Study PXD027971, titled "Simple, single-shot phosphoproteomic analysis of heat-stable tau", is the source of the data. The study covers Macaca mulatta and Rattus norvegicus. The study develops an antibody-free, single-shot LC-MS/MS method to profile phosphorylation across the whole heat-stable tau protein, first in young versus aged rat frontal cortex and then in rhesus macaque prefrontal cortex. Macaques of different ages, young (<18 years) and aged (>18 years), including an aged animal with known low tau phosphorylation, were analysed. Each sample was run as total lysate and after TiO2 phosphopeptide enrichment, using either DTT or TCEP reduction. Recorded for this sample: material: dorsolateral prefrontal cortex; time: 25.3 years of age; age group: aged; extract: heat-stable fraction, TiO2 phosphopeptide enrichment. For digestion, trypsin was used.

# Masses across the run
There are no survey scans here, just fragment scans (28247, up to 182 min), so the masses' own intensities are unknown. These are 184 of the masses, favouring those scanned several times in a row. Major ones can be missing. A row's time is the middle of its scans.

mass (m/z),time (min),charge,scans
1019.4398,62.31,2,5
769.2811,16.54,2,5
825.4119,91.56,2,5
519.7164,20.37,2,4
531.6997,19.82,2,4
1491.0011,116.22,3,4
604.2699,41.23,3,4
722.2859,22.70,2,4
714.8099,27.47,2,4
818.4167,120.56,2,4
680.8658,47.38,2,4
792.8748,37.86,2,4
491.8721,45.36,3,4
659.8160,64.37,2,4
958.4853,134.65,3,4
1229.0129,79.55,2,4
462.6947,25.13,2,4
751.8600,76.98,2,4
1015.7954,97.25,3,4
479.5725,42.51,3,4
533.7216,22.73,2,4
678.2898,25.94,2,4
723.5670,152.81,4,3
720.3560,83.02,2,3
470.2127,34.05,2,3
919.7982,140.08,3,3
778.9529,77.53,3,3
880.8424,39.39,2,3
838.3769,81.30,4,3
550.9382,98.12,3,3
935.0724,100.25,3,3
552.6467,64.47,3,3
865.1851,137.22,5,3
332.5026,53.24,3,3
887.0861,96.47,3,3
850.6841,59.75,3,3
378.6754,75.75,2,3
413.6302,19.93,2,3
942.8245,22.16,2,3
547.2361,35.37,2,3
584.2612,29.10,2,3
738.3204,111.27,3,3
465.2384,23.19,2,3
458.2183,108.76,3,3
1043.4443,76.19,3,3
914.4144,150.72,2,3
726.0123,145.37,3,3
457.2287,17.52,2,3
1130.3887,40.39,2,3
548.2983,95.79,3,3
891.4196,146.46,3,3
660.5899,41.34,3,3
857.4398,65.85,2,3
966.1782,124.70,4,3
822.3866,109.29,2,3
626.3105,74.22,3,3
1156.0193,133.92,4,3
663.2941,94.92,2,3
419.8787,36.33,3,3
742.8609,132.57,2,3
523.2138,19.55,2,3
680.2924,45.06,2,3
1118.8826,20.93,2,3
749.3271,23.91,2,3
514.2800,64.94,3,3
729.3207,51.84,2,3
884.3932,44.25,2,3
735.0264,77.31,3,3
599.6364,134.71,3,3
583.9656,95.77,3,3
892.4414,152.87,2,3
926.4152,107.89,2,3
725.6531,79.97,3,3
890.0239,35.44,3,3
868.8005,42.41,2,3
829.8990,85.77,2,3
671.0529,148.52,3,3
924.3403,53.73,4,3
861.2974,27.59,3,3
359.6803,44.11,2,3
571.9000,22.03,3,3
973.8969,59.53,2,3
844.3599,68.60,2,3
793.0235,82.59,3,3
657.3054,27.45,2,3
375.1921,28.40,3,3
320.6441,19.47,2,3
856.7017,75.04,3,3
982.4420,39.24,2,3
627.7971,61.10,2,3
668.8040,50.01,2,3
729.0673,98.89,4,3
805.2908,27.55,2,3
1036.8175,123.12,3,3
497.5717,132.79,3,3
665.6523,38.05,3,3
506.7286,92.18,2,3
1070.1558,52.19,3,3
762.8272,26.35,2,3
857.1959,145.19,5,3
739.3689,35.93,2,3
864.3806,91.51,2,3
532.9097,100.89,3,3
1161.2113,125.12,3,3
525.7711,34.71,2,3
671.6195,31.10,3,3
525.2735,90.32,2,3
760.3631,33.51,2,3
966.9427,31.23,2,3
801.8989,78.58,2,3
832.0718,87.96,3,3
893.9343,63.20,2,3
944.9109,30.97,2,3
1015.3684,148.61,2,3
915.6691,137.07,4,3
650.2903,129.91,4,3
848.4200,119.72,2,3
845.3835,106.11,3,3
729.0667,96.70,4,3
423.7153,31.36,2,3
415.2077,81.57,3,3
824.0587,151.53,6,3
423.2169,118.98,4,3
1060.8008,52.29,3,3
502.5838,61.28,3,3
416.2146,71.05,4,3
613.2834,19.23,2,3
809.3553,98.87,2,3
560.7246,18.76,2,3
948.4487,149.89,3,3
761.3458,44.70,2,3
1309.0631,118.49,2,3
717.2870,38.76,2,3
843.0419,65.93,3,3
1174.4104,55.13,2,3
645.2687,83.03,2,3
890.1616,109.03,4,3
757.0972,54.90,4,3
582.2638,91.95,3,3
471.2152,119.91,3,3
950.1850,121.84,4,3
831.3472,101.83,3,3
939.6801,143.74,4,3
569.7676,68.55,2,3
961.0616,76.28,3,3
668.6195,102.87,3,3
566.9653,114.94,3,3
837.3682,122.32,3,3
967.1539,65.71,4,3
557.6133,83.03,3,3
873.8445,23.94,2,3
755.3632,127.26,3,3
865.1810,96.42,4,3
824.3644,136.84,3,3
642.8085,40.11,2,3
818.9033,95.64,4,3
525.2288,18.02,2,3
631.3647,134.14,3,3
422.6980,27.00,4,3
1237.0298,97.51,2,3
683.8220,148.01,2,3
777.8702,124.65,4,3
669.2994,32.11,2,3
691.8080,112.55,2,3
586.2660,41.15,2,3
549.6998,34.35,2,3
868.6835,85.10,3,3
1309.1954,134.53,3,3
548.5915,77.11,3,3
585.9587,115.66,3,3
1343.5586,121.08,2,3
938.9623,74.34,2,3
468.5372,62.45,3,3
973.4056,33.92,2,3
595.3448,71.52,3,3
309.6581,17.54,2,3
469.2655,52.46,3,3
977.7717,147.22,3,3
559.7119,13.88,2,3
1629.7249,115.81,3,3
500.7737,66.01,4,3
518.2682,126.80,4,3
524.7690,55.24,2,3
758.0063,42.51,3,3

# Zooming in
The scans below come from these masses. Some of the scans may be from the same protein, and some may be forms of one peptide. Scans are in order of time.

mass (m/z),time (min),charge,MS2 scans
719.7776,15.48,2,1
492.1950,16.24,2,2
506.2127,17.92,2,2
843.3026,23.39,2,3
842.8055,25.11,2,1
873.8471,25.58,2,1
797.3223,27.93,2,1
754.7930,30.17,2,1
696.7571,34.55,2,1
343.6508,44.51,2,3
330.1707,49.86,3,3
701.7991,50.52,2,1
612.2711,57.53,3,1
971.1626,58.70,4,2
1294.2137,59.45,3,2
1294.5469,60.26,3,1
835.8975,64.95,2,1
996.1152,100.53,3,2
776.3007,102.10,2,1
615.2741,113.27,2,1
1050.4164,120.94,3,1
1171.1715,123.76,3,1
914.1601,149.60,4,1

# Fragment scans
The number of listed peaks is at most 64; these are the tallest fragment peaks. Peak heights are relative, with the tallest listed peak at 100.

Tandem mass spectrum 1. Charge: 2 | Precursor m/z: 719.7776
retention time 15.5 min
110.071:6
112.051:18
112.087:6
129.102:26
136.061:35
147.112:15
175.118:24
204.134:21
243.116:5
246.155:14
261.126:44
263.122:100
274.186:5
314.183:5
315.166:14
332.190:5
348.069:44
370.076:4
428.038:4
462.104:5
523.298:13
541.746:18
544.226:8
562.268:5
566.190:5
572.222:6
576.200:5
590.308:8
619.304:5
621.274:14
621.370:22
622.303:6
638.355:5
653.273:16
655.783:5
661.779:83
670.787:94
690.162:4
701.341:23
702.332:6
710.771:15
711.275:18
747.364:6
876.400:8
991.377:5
Ranked matches: {"EES(ph)HEQSAEQGK": "confident, 99%"}
Matched peaks: imm(H) 110.071 | y1-H2O 129.102 | y1 147.112 | y2 204.134 | y3-H2O 314.183 | y3-NH3 315.166 | y3 332.190 | y10-H3PO4^2 541.746 | y6 619.304 | parent-H3PO4^2 670.787 | parent-H2O^2 710.771 | parent-NH3^2 711.275 | y7 747.364 | y8 876.400

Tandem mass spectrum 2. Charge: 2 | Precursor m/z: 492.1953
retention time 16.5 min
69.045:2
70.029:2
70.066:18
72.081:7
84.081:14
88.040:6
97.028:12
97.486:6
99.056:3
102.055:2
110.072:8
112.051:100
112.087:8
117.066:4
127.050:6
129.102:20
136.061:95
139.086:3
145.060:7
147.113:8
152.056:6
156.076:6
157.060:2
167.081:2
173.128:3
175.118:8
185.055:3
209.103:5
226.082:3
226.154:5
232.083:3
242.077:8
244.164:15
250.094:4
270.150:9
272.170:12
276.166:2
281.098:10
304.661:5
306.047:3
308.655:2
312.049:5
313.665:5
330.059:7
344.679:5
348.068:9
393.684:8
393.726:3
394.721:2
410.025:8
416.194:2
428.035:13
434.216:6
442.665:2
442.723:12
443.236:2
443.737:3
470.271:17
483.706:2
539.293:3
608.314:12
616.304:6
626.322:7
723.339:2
Ranked matches: {"GSDSS(ph)PTPR": "probable, 95%"}
Matched peaks: imm(P) 70.066 | imm(D) 88.040 | imm(R-NH3) 112.087 | a2 117.066 | b2-H2O 127.050 | b2 145.060 | y1 175.118 | b3-H2O 242.077 | y5-H3PO4^2 270.150 | y2 272.170 | y6-H3PO4^2 313.665 | y4 470.271 | y5-H3PO4 539.293 | y6-H3PO4 626.322

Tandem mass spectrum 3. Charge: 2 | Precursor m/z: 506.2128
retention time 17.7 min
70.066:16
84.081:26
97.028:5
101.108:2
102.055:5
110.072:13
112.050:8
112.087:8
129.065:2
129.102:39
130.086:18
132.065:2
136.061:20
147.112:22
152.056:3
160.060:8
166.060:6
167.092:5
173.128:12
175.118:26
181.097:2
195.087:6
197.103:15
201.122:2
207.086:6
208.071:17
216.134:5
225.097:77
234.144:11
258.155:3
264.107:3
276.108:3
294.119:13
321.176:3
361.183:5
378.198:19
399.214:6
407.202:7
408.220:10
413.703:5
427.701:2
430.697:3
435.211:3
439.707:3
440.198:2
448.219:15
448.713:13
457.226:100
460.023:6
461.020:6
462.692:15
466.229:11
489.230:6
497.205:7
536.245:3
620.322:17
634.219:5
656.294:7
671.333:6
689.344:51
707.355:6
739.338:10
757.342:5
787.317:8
Ranked matches: {"SHS(ph)LEGSSK": "confident, 99%"}
Matched peaks: imm(K-NH3) 84.081 | imm(K) 101.108 | imm(E) 102.055 | imm(H) 110.072 | y1-H2O 129.102 | y1-NH3 130.086 | y1 147.112 | a2 197.103 | b2-H2O 207.086 | y2-H2O 216.134 | b2 225.097 | y2 234.144 | b3-H3PO4 294.119 | y3 321.176 | y4 378.198 | b4-H3PO4 407.202 | y8-H3PO4^2 413.703 | parent-H3PO4^2 457.226 | y8^2 462.692 | y5-H2O 489.230 | parent-H2O^2 497.205 | b5-H3PO4 536.245 | y6 620.322 | b5 634.219 | y7-H3PO4 689.344 | y7 787.317

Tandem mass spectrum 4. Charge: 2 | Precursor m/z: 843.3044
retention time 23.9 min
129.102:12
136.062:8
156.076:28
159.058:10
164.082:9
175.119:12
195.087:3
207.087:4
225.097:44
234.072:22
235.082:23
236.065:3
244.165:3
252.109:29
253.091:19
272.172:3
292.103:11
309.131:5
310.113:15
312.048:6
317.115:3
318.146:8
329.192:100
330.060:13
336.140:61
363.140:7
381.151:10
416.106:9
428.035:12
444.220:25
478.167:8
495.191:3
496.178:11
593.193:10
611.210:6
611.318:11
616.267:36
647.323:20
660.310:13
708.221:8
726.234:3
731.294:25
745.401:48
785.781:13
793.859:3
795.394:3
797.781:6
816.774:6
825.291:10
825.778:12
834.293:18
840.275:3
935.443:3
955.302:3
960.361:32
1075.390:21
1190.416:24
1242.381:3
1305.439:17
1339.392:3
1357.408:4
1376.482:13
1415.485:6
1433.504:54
Ranked matches: {"N(deam)HGADDDGGDDGDDGPR": "confident, 99%"}
Matched peaks: y1 175.119 | internal HG 195.087 | a2 225.097 | b2-H2O 235.082 | b2-NH3 236.065 | b2 253.091 | y2 272.172 | b3-H2O 292.103 | b3 310.113 | y3 329.192 | b4-H2O 363.140 | b4 381.151 | y4 444.220 | b5-H2O 478.167 | b5 496.178 | b6-H2O 593.193 | b6 611.210 | y6 616.267 | b7-H2O 708.221 | b7 726.234 | y7 731.294 | y16^2 785.781 | parent-H2O^2 834.293 | b9 840.275 | b10 955.302 | y10 960.361 | y11 1075.390 | y12 1190.416 | b13 1242.381 | y13 1305.439 | b14-H2O 1339.392 | b14 1357.408 | y14 1376.482 | y15-H2O 1415.485 | y15 1433.504

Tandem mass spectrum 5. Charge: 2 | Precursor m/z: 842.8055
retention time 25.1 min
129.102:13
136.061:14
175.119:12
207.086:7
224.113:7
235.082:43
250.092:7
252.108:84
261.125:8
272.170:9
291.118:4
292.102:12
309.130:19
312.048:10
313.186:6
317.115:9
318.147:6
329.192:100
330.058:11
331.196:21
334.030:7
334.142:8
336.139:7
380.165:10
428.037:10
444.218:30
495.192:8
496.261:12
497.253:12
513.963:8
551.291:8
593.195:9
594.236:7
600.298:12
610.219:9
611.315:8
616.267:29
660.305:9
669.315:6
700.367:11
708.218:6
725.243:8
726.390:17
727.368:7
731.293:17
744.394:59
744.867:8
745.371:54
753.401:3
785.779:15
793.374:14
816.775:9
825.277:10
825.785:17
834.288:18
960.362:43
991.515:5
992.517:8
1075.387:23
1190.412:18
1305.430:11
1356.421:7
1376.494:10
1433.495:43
Relative to scan 4, this peptide measures about 1.00 Da lighter. Shared peaks include scan 4's y7, y10, y11, y12, y13, y14, y15 and y16^2. Shifted by that mass: that scan's b5 to 495.192, b6 to 610.219, b7 to 725.243, b14 to 1356.421.
Ranked matches: {"NHGADDDGGDDGDDGPR": "confident, 99%"}
Matched peaks: y1 175.119 | a2 224.113 | b2-NH3 235.082 | b2 252.108 | y2 272.170 | b3-H2O 291.118 | b3-NH3 292.102 | b3 309.130 | y3 329.192 | b4 380.165 | y4 444.218 | b5 495.192 | b6-NH3 593.195 | b6 610.219 | y6 616.267 | b7-NH3 708.218 | b7 725.243 | y7 731.293 | y16^2 785.779 | parent-NH3^2 834.288 | y10 960.362 | y11 1075.387 | y12 1190.412 | y13 1305.430 | b14 1356.421 | y14 1376.494 | y15 1433.495

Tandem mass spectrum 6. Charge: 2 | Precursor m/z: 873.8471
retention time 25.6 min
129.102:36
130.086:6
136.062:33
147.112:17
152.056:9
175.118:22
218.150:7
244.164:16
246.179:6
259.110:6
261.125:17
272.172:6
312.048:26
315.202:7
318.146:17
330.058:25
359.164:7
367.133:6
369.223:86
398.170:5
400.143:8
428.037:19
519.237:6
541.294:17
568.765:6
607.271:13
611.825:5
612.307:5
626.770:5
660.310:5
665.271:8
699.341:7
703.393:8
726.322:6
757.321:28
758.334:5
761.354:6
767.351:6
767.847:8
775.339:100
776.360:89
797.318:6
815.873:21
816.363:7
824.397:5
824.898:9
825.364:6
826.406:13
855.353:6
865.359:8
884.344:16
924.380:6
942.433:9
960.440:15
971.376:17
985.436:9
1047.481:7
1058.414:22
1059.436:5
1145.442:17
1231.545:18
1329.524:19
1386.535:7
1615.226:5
Ranked matches: {"ASDSGPSSSSSSSSS(ph)PPR": "likely, 80%", "ASDSGPSSSSSSS(ph)SSPPR": "unlikely, 10%", "ASDSGPSSSSSSSS(ph)SPPR": "unlikely, 10%"}
The doubt is over which residue is modified.
Matched peaks (top candidate): y1 175.118 | y2 272.172 | y3 369.223 | b5-H2O 400.143 | y6-H3PO4 612.307 | y13^2 665.271 | y7-H3PO4 699.341 | y7 797.318 | y8 884.344 | y10-H3PO4 960.440 | y9 971.376 | y11-H3PO4 1047.481 | y10 1058.414 | y11 1145.442 | y13-H3PO4 1231.545 | y13 1329.524 | y14 1386.535

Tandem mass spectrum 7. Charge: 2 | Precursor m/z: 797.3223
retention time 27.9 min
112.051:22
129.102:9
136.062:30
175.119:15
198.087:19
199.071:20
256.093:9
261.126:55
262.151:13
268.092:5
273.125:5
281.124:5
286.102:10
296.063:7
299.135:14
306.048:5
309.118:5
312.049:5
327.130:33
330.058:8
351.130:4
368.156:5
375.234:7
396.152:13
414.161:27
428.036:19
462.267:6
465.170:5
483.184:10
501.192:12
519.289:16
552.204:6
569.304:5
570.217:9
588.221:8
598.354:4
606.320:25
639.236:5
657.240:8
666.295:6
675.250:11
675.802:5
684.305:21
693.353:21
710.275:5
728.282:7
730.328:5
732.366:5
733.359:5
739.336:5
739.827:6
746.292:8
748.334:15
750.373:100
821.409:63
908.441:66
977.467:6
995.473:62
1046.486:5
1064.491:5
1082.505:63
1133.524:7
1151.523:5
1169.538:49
Ranked matches: {"AGS(ph)ESSSSAGSSGSLSR": "confident, 99%"}
Matched peaks: y1 175.119 | b3-H3PO4 198.087 | y2 262.151 | b3 296.063 | b4-H3PO4 327.130 | y3 375.234 | b5-H3PO4 414.161 | y4 462.267 | b6-H3PO4 501.192 | y5 519.289 | b7-H3PO4 588.221 | y6 606.320 | b8-H3PO4 675.250 | y15-H3PO4^2 684.305 | y7 693.353 | y8-H2O 732.366 | b9-H3PO4 746.292 | parent-H3PO4^2 748.334 | y8 750.373 | y9 821.409 | y10 908.441 | y11-H2O 977.467 | y11 995.473 | y12-H2O 1064.491 | y12 1082.505 | y13-H2O 1151.523 | y13 1169.538

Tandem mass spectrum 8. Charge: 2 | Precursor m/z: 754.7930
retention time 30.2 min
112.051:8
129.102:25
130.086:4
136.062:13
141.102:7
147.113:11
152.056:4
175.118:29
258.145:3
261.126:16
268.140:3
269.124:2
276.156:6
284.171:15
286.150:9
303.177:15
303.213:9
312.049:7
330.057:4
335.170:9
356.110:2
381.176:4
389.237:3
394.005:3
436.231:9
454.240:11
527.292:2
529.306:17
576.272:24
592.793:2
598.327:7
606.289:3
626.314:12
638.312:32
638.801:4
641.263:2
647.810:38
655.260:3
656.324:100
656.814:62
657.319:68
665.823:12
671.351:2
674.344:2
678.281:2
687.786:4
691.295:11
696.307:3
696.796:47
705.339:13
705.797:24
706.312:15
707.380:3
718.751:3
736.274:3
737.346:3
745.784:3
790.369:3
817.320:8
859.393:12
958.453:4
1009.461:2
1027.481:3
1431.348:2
Ranked matches: {"ERS(ph)VS(ph)VDSGEQR": "confident, 99%"}
Matched peaks: y1 175.118 | b2-H2O 268.140 | b2-NH3 269.124 | b2 286.150 | y2 303.177 | b4-H3PO4 454.240 | y5 576.272 | y6 691.295 | parent-H3PO4^2 705.797 | parent-H2O^2 745.784 | y7 790.369 | y8-H3PO4 859.393 | y9-H3PO4 958.453

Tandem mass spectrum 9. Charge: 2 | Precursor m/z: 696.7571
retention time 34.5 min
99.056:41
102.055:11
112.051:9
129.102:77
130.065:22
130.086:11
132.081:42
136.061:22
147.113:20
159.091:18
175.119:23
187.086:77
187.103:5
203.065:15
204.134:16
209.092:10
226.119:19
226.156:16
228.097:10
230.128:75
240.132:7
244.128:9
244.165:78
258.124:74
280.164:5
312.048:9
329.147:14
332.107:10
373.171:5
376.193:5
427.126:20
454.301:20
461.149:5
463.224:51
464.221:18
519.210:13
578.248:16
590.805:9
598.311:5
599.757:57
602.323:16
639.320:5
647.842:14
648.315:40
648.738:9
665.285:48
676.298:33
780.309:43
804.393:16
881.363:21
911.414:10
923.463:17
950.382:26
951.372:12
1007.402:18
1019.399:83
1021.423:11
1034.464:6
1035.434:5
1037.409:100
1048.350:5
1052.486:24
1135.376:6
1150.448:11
Ranked matches: {"AWSS(ph)TDSDSSNR": "confident, 98%"}
Matched peaks: imm(W) 159.091 | y1 175.119 | a2 230.128 | b2 258.124 | y3 376.193 | y4 463.224 | y10-H3PO4^2 519.210 | y5 578.248 | y6 665.285 | y7 780.309 | y8 881.363 | y9-H3PO4 950.382 | y10-H3PO4 1037.409 | y9 1048.350 | y10 1135.376

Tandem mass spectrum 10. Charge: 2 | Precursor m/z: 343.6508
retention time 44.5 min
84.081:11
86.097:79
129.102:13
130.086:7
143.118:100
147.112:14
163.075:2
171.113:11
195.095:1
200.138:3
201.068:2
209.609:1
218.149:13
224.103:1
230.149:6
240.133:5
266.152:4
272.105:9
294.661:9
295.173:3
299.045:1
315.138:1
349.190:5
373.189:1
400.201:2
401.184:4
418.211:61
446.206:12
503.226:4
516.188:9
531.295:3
Ranked matches: unassigned

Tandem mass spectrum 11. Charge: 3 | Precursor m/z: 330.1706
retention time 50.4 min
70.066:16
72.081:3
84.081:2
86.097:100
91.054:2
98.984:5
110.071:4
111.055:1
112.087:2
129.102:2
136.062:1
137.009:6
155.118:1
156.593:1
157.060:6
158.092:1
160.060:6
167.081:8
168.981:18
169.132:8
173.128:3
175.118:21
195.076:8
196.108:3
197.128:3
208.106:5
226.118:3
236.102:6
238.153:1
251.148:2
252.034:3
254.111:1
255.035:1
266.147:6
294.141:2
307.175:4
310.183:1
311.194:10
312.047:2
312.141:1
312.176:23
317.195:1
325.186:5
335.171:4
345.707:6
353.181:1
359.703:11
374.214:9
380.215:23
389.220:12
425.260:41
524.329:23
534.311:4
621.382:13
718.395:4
Ranked matches: {"LSS(ph)PVLHR": "probable, 90%", "LS(ph)SPVLHR": "unlikely, 5%"}
The doubt is over which residue is modified.
Matched peaks (top candidate): imm(P) 70.066 | imm(V) 72.081 | imm(L/I) 86.097 | imm(H) 110.071 | imm(R-NH3) 112.087 | y2^2 156.593 | y1-NH3 158.092 | internal PV-CO 169.132 | a2 173.128 | y1 175.118 | internal PV 197.128 | internal LH 251.148 | internal SS(ph) 255.035 | y5^2 311.194 | y2 312.176 | y6-H3PO4^2 345.707 | y7-H3PO4^2 389.220 | y3 425.260 | y4 524.329 | y5 621.382

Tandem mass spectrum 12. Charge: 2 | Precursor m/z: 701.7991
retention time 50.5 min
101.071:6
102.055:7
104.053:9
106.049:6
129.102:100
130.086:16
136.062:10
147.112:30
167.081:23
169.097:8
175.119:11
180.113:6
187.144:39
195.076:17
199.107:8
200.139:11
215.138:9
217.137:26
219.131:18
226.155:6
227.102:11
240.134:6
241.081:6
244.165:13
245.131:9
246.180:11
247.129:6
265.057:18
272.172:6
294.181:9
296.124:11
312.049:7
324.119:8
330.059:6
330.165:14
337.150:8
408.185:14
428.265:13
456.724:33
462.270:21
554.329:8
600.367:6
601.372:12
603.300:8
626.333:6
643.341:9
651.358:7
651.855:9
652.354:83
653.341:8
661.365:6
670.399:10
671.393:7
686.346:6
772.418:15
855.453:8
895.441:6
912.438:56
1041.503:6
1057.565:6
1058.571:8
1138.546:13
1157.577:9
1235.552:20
Ranked matches: {"PS(ph)PEPEEEPGVR": "confident, 99%"}
Matched peaks: imm(E) 102.055 | b2-H3PO4 167.081 | y1 175.119 | b2 265.057 | y4 428.265 | y8^2 456.724 | y6 686.346 | y8 912.438 | y9 1041.503 | y10 1138.546

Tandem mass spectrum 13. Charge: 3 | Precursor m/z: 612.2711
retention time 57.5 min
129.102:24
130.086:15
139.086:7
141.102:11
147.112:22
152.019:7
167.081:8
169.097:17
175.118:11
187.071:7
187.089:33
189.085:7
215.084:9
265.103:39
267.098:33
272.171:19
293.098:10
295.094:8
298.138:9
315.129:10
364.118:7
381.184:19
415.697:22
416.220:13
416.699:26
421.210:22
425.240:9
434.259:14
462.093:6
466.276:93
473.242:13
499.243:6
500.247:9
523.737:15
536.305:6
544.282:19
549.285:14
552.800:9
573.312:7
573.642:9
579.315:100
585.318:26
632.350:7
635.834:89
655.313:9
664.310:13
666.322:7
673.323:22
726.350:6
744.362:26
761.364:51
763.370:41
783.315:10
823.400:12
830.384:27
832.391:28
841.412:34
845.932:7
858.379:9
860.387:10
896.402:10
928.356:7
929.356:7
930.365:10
Ranked matches: not identified

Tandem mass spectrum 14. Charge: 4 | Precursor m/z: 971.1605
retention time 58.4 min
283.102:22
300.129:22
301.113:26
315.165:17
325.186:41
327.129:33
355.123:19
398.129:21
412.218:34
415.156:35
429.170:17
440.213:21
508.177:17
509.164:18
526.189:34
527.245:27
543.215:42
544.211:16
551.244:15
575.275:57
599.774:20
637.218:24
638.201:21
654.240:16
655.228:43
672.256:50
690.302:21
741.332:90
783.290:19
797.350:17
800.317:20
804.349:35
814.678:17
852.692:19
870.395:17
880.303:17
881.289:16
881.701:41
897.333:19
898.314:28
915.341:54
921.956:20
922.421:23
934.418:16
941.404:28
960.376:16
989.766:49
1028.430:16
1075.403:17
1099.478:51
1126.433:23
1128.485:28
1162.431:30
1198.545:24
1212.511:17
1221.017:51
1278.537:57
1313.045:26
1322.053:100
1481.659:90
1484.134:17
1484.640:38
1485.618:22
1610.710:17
Ranked matches: {"DQGNQEQDPNISN(deam)GEEEEEKEPGEVGTHNDNQEGK": "probable, 95%"}
Matched peaks: b3-H2O 283.102 | internal QGN 300.129 | b3 301.113 | y3-H2O 315.165 | internal PNI 325.186 | internal DPN 327.129 | b4-NH3 398.129 | internal PNIS 412.218 | b4 415.156 | internal GNQE 429.170 | internal DPNI 440.213 | b5-NH3 526.189 | internal PNISN(deam) 527.245 | b5 543.215 | y5 575.275 | y11^2 599.774 | b6-H2O 654.240 | b6-NH3 655.228 | b6 672.256 | y6 690.302 | y14^2 741.332 | b7-NH3 783.290 | y15-NH3^2 797.350 | b7 800.317 | y7 804.349 | y23^3 852.692 | y24^3 881.701 | b8-H2O 897.333 | b8-NH3 898.314 | b8 915.341 | y17^2 934.418 | y8 941.404 | y27^3 989.766 | y10 1099.478 | b10 1126.433 | y11 1198.545 | y22-NH3^2 1212.511 | y22^2 1221.017 | y23^2 1278.537 | y24-H2O^2 1313.045 | y24^2 1322.053 | y14 1481.659 | y27^2 1484.134 | y27^2 M+1 1484.640 | y15 1610.710

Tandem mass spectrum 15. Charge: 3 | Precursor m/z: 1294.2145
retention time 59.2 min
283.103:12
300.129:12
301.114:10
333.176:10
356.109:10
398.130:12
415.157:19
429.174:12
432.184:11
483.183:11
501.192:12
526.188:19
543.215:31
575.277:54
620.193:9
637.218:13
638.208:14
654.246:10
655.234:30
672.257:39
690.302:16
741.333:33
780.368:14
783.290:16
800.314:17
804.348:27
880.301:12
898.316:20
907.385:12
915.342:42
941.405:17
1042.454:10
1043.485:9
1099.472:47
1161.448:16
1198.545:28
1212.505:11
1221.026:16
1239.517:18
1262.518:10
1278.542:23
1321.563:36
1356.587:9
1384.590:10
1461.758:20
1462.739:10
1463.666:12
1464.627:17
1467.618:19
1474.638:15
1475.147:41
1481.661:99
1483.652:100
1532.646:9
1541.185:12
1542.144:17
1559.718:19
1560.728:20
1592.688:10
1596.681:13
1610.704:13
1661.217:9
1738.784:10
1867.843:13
Against scan 14, this peptide measures about 0.99 Da lighter. Recurring here: that scan's y7, y8, y10, y11, y14, y14^2, y15 and y22^2. Shifted by that mass, divided by the ion's charge: scan 14's y24^2 to 1321.563, y27^2 to 1483.652.
Ranked matches: {"DQGNQEQDPNISNGEEEEEKEPGEVGTHNDNQEGK": "confident, 99%"}
Matched peaks: b3-H2O 283.103 | internal QGN 300.129 | b3 301.114 | y3 333.176 | b4-NH3 398.130 | b4 415.157 | internal GNQE 429.174 | internal QEQD 501.192 | b5-NH3 526.188 | b5 543.215 | y5 575.277 | b6-H2O 654.246 | b6-NH3 655.234 | b6 672.257 | y6 690.302 | y14^2 741.333 | b7-NH3 783.290 | b7 800.314 | y7 804.348 | b8-NH3 898.316 | b8 915.342 | y8 941.405 | y9 1042.454 | y10 1099.472 | y11 1198.545 | y22-NH3^2 1212.505 | y22^2 1221.026 | b11 1239.517 | y24^2 1321.563 | y14-NH3 1464.627 | y27-H2O^2 1474.638 | y27-NH3^2 1475.147 | y14 1481.661 | y27^2 1483.652 | y28-NH3^2 1532.646 | y15-H2O 1592.688 | y29-NH3^2 1596.681 | y15 1610.704 | y16 1738.784 | y17 1867.843

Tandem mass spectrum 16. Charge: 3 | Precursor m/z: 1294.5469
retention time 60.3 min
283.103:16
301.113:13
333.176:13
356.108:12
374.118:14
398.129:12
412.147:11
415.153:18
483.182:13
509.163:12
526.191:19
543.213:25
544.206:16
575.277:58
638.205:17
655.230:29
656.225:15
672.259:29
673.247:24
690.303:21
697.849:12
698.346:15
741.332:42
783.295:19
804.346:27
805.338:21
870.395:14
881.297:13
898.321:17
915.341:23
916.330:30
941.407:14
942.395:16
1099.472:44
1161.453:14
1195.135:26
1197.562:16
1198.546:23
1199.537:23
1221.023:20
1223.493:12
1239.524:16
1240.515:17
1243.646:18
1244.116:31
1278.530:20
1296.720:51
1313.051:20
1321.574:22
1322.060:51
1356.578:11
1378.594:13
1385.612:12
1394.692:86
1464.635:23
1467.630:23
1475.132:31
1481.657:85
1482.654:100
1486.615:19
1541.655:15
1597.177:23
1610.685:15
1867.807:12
The same neutral mass as scan 14, in a different charge state, but 2 min later. The peaks in common include that scan's y10, y11, y14, y14^2, y15, y22^2, y23^2 and y24^2.
Ranked matches: {"DQGNQEQDPNISN(deam)GEEEEEKEPGEVGTHNDNQEGK": "probable, 95%"}
Matched peaks: b3-H2O 283.103 | b3 301.113 | y3 333.176 | b4-NH3 398.129 | b4 415.153 | b5-NH3 526.191 | b5 543.213 | y5 575.277 | b6-NH3 655.230 | b6 672.259 | y6 690.303 | y14^2 741.332 | b7-NH3 783.295 | y7 804.346 | b8-NH3 898.321 | b8 915.341 | y8 941.407 | y10 1099.472 | y11 1198.546 | y22^2 1221.023 | b11 1239.524 | y23^2 1278.530 | y24-H2O^2 1313.051 | y24^2 1322.060 | y25^2 1378.594 | y14-NH3 1464.635 | y27-H2O^2 1475.132 | y14 1481.657 | y14 M+1 1482.654 | y28^2 1541.655 | y29-NH3^2 1597.177 | y15 1610.685

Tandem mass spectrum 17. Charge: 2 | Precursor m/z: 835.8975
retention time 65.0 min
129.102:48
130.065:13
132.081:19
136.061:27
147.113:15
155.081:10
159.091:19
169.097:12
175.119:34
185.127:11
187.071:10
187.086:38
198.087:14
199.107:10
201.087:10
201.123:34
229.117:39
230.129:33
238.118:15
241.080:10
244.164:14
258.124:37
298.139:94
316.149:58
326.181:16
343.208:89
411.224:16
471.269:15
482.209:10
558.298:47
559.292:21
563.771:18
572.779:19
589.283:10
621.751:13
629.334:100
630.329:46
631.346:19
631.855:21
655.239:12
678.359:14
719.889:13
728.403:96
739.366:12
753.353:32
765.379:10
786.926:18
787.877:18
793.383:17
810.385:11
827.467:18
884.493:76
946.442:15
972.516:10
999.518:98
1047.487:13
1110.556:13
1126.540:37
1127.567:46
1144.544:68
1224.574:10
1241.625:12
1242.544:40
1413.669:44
Ranked matches: {"KEGSSEISQRVQS(ph)R": "likely, 75%", "something unlisted": "unlikely, 25%"}
Matched peaks: y1 175.119 | b3-NH3 298.139 | y4-H3PO4 471.269 | b9 946.442 | y12 1413.669

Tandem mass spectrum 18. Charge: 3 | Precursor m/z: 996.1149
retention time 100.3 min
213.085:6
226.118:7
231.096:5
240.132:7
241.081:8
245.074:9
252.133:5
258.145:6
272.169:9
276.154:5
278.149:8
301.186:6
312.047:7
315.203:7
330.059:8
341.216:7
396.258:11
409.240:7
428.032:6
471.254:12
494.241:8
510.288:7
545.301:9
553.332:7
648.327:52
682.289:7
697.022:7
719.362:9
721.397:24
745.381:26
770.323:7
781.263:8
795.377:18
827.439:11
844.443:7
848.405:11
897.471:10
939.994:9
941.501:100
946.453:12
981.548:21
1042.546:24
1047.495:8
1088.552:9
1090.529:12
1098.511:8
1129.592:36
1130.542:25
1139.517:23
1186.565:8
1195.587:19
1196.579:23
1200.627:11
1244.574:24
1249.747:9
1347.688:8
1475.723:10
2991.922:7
Ranked matches: {"MAPTPIPTRS(ph)PS(ph)DSSTASTPVAEQIER": "unlikely, 35%", "MAPTPIPT(ph)RS(ph)PSDSSTASTPVAEQIER": "unlikely, 25%", "MAPTPIPTRS(ph)PSDS(ph)STASTPVAEQIER": "unlikely, 5%", "MAPTPIPTRS(ph)PSDSS(ph)TASTPVAEQIER": "unlikely, 5%", "something unlisted": "unlikely, 30%"}
The doubt is over which residue is modified.
Matched peaks (top candidate): internal PTPI 409.240 | y8^2 471.254 | y4 545.301 | y6 745.381 | y7 844.443 | y8 941.501 | y9 1042.546 | y10 1129.592 | y21-H3PO4^2 1139.517 | y11 1200.627 | y23-H3PO4^2 1244.574 | y14 1475.723

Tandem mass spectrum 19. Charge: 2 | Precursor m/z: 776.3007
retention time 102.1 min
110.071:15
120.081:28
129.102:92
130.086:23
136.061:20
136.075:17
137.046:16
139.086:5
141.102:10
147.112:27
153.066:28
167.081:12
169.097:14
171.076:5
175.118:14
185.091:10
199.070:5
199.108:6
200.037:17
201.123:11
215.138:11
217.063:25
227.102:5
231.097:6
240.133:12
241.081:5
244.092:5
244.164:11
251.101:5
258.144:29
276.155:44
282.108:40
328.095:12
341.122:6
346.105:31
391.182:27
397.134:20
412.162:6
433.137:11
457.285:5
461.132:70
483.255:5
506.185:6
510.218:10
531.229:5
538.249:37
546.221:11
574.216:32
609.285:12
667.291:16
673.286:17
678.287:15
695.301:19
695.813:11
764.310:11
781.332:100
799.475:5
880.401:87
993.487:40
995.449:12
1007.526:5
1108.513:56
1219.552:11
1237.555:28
Ranked matches: {"S(ph)M(ox)EDLVNEFDEK": "confident, 99%"}
Matched peaks: imm(F) 120.081 | y1-H2O 129.102 | y1-NH3 130.086 | y1 147.112 | b2-H3PO4 217.063 | internal NE 244.092 | y2-H2O 258.144 | y2 276.155 | b3-H3PO4 346.105 | y3 391.182 | b4-H3PO4 461.132 | internal NEFD 506.185 | y4 538.249 | b5-H3PO4 574.216 | y5 667.291 | b6-H3PO4 673.286 | y6-NH3 764.310 | y6 781.332 | y7 880.401 | y8 993.487 | y9 1108.513 | y10-H2O 1219.552 | y10 1237.555

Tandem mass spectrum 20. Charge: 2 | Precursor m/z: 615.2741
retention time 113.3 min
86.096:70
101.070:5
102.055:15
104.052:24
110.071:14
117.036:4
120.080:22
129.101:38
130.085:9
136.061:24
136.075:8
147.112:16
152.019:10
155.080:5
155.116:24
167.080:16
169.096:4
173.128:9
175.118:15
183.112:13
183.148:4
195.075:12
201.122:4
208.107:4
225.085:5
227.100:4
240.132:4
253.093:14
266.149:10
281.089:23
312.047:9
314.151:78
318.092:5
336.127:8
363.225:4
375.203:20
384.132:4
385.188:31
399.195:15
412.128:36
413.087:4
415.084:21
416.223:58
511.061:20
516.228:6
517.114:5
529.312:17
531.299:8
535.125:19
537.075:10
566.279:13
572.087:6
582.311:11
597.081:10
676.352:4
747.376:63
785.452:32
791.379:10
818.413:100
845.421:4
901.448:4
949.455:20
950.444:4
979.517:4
Ranked matches: {"S(ph)LMAMSLPGSR": "confident, 99%"}
Matched peaks: imm(L/I) 86.096 | imm(M) 104.052 | internal PG 155.080 | internal SL-CO 173.128 | y1 175.118 | b2-H3PO4 183.112 | internal SL 201.122 | a2 253.093 | b2 281.089 | b3-H3PO4 314.151 | a3 384.132 | b4-H3PO4 385.188 | y4-NH3 399.195 | b3 412.128 | y4 416.223 | b5-H3PO4 516.228 | y5 529.312 | parent-H3PO4^2 566.279 | y7 747.376 | y8 818.413 | y9 949.455

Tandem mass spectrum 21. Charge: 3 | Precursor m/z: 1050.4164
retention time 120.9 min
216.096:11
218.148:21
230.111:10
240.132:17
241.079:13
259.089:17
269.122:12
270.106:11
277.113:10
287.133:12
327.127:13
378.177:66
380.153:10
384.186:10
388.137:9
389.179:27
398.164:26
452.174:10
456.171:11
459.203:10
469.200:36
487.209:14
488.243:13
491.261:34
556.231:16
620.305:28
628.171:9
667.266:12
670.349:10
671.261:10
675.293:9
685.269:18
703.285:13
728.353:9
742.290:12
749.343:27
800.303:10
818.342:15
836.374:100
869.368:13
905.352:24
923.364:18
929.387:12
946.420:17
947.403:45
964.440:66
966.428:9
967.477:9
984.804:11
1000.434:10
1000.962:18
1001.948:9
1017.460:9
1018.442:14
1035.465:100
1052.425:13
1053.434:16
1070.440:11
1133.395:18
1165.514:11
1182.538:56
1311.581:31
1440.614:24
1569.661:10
Ranked matches: {"EGTQASEGYFSQS(ph)QEEEFAQSEELC(cam)AK": "likely, 65%", "EGTQASEGYFS(ph)QSQEEEFAQSEELC(cam)AK": "unlikely, 20%"}
The doubt is over which residue is modified.
Matched peaks (top candidate): internal SQ 216.096 | y2 218.148 | internal TQ 230.111 | internal EE-H2O 241.079 | internal EE 259.089 | internal GTQ-H2O 269.122 | b3-H2O 270.106 | internal GTQ 287.133 | y3 378.177 | b4-H2O 398.164 | internal SEEL 459.203 | b5-H2O 469.200 | b5 487.209 | y4 491.261 | b6-H2O 556.231 | y5 620.305 | a7 675.293 | b7-H2O 685.269 | b7 703.285 | b8-H2O 742.290 | y6 749.343 | y7 836.374 | b9-H2O 905.352 | b9 923.364 | y8-H2O 946.420 | y8-NH3 947.403 | y8 964.440 | y9-H2O 1017.460 | y9-NH3 1018.442 | y9 1035.465 | b10-H2O 1052.425 | b10-H2O M+1 1053.434 | b10 1070.440 | y10-NH3 1165.514 | y10 1182.538 | y11 1311.581 | y12 1440.614 | y13 1569.661

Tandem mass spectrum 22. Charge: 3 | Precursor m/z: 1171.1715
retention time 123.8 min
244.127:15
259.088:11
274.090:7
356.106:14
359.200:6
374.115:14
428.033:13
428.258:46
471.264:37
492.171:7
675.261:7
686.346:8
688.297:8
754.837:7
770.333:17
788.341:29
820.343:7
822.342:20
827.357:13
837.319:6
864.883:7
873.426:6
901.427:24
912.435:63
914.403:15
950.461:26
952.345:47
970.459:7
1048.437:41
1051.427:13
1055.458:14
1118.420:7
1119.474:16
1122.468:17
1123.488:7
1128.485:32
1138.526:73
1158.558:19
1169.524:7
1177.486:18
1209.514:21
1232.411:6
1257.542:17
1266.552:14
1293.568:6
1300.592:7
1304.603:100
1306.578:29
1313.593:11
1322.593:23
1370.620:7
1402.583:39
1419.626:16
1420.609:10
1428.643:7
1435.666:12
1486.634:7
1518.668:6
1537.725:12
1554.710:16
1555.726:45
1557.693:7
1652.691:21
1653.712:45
Relative to scan 12, the neutral mass is about 2108.91 Da heavier. Shared peaks include that scan's y4, y6, y8 and y10.
Ranked matches: {"(ac)-MEEDKLLSAVPEEGDATHDPS(ph)PEPEEEPGVR": "probable, 90%"}
Matched peaks: internal DK 244.127 | internal EE 259.088 | internal EED-H2O 356.106 | internal EED 374.115 | y4 428.258 | b5 675.261 | y6 686.346 | b6-H2O 770.333 | b6 788.341 | y16-H3PO4^2 864.883 | a7 873.426 | b7 901.427 | y8 912.435 | b8-H2O 970.459 | b19^2 1055.458 | y21-H3PO4^2 1128.485 | y10 1138.526 | b10 1158.558 | y21^2 1177.486 | y12-H3PO4 1304.603 | y25-H3PO4^2 1313.593 | y12 1402.583 | y13-H3PO4 1419.626

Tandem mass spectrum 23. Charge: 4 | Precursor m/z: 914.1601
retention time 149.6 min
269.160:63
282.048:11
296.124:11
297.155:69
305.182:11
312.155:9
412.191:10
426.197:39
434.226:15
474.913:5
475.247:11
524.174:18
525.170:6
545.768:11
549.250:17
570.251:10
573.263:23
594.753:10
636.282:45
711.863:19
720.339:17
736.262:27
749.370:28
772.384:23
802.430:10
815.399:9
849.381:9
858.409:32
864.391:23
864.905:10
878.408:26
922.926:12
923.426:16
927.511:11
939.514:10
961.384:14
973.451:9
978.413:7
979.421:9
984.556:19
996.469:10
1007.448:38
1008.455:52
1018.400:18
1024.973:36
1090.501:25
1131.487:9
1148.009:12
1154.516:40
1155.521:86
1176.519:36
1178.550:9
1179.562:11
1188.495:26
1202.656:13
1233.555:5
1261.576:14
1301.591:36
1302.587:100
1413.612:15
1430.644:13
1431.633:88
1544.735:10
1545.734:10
Ranked matches: {"ARDS(ph)PEPGAGLGIGDMGFEGDMGAAGGDGELGSPLRR picked at isotope +1": "probable, 90%"}
Matched peaks: b4-H3PO4 412.191 | b12-H3PO4^2 545.768 | b12^2 594.753 | b6 736.262 | y16^2 772.384 | y18^2 858.409 | y19^2 922.926 | y19^2 M+1 923.426 | b9 961.384 | y9 984.556 | y20^2 996.469 | b10 1018.400 | y21^2 1024.973 | y22^2 1090.501 | b11 1131.487 | y23^2 1148.009 | y24^2 1176.519 | b12 1188.495 | y26^2 1261.576 | b13 1301.591 | b13 M+1 1302.587

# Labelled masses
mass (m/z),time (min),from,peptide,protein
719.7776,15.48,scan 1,EES(ph)HEQSAEQGK,SPARCL1
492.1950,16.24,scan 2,GSDSS(ph)PTPR,Syntaphilin (G7N2Q8)
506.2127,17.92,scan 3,SHS(ph)LEGSSK,Dlgap2
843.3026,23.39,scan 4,N(deam)HGADDDGGDDGDDGPR,SPARCL1
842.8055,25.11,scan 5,NHGADDDGGDDGDDGPR,SPARCL1
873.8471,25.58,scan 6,ASDSGPSSSSSSSSS(ph)PPR (site uncertain),DBN1
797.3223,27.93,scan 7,AGS(ph)ESSSSAGSSGSLSR,ARPP21
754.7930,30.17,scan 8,ERS(ph)VS(ph)VDSGEQR,BCL9L
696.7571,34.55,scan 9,AWSS(ph)TDSDSSNR,ARPP21
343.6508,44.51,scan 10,unknown,-
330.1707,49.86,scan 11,LSS(ph)PVLHR (site uncertain),DBN1
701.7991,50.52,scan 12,PS(ph)PEPEEEPGVR,PSD2
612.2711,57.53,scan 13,unknown,-
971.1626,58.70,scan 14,DQGNQEQDPNISN(deam)GEEEEEKEPGEVGTHNDNQEGK,SPARCL1
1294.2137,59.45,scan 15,DQGNQEQDPNISNGEEEEEKEPGEVGTHNDNQEGK,SPARCL1
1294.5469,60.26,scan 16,DQGNQEQDPNISN(deam)GEEEEEKEPGEVGTHNDNQEGK,SPARCL1
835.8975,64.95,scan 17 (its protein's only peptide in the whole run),KEGSSEISQRVQS(ph)R (uncertain),"[histone H3]-dimethyl-L-lysine(9) demethylase (G7MMN8), if the peptide is right (rests on one peptide)"
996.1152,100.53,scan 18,MAPTPIPTRS(ph)PS(ph)DSSTASTPVAEQIER (only a guess),"DBN1, if the peptide is right"
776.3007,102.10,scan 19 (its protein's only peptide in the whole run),S(ph)M(ox)EDLVNEFDEK,Fez1 (rests on one peptide)
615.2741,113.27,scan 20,S(ph)LMAMSLPGSR,Syntaphilin (G7N2Q8)
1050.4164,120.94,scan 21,EGTQASEGYFSQS(ph)QEEEFAQSEELC(cam)AK (site uncertain),DBN1
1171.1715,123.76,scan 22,(ac)-MEEDKLLSAVPEEGDATHDPS(ph)PEPEEEPGVR,PSD2
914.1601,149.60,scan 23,ARDS(ph)PEPGAGLGIGDMGFEGDMGAAGGDGELGSPLRR picked at isotope +1,PSD2

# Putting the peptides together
- Scans 1, 4, 5, 14, 15 and 16: 3 peptides of SPARC-like protein 1 (SPARCL1, F6R2E7). These scans cover residues 78-89, 187-221 and 335-351 of its 673 residues.
- Scans 2 and 20: 2 peptides of Syntaphilin (EGK_02574, G7N2Q8). These scans cover residues 43-53 and 89-97 of its 538 residues.
- Scans 6, 11 and 21: 3 peptides of Drebrin (DBN1, F6WFH5). These scans cover residues 140-147, 328-345 and 635-661 of its 695 residues. Scan 18 may belong here too.
- Scans 7 and 9: 2 peptides of cAMP regulated phosphoprotein 21 (ARPP21, F7DCJ5). These scans cover residues 361-372 and 408-424 of its 847 residues.
- Scans 12, 22 and 23: 3 peptides of Pleckstrin and Sec7 domain containing 2 (PSD2, A0A5F7Z8H2). These scans cover residues 51-81 and 238-274 of its 821 residues.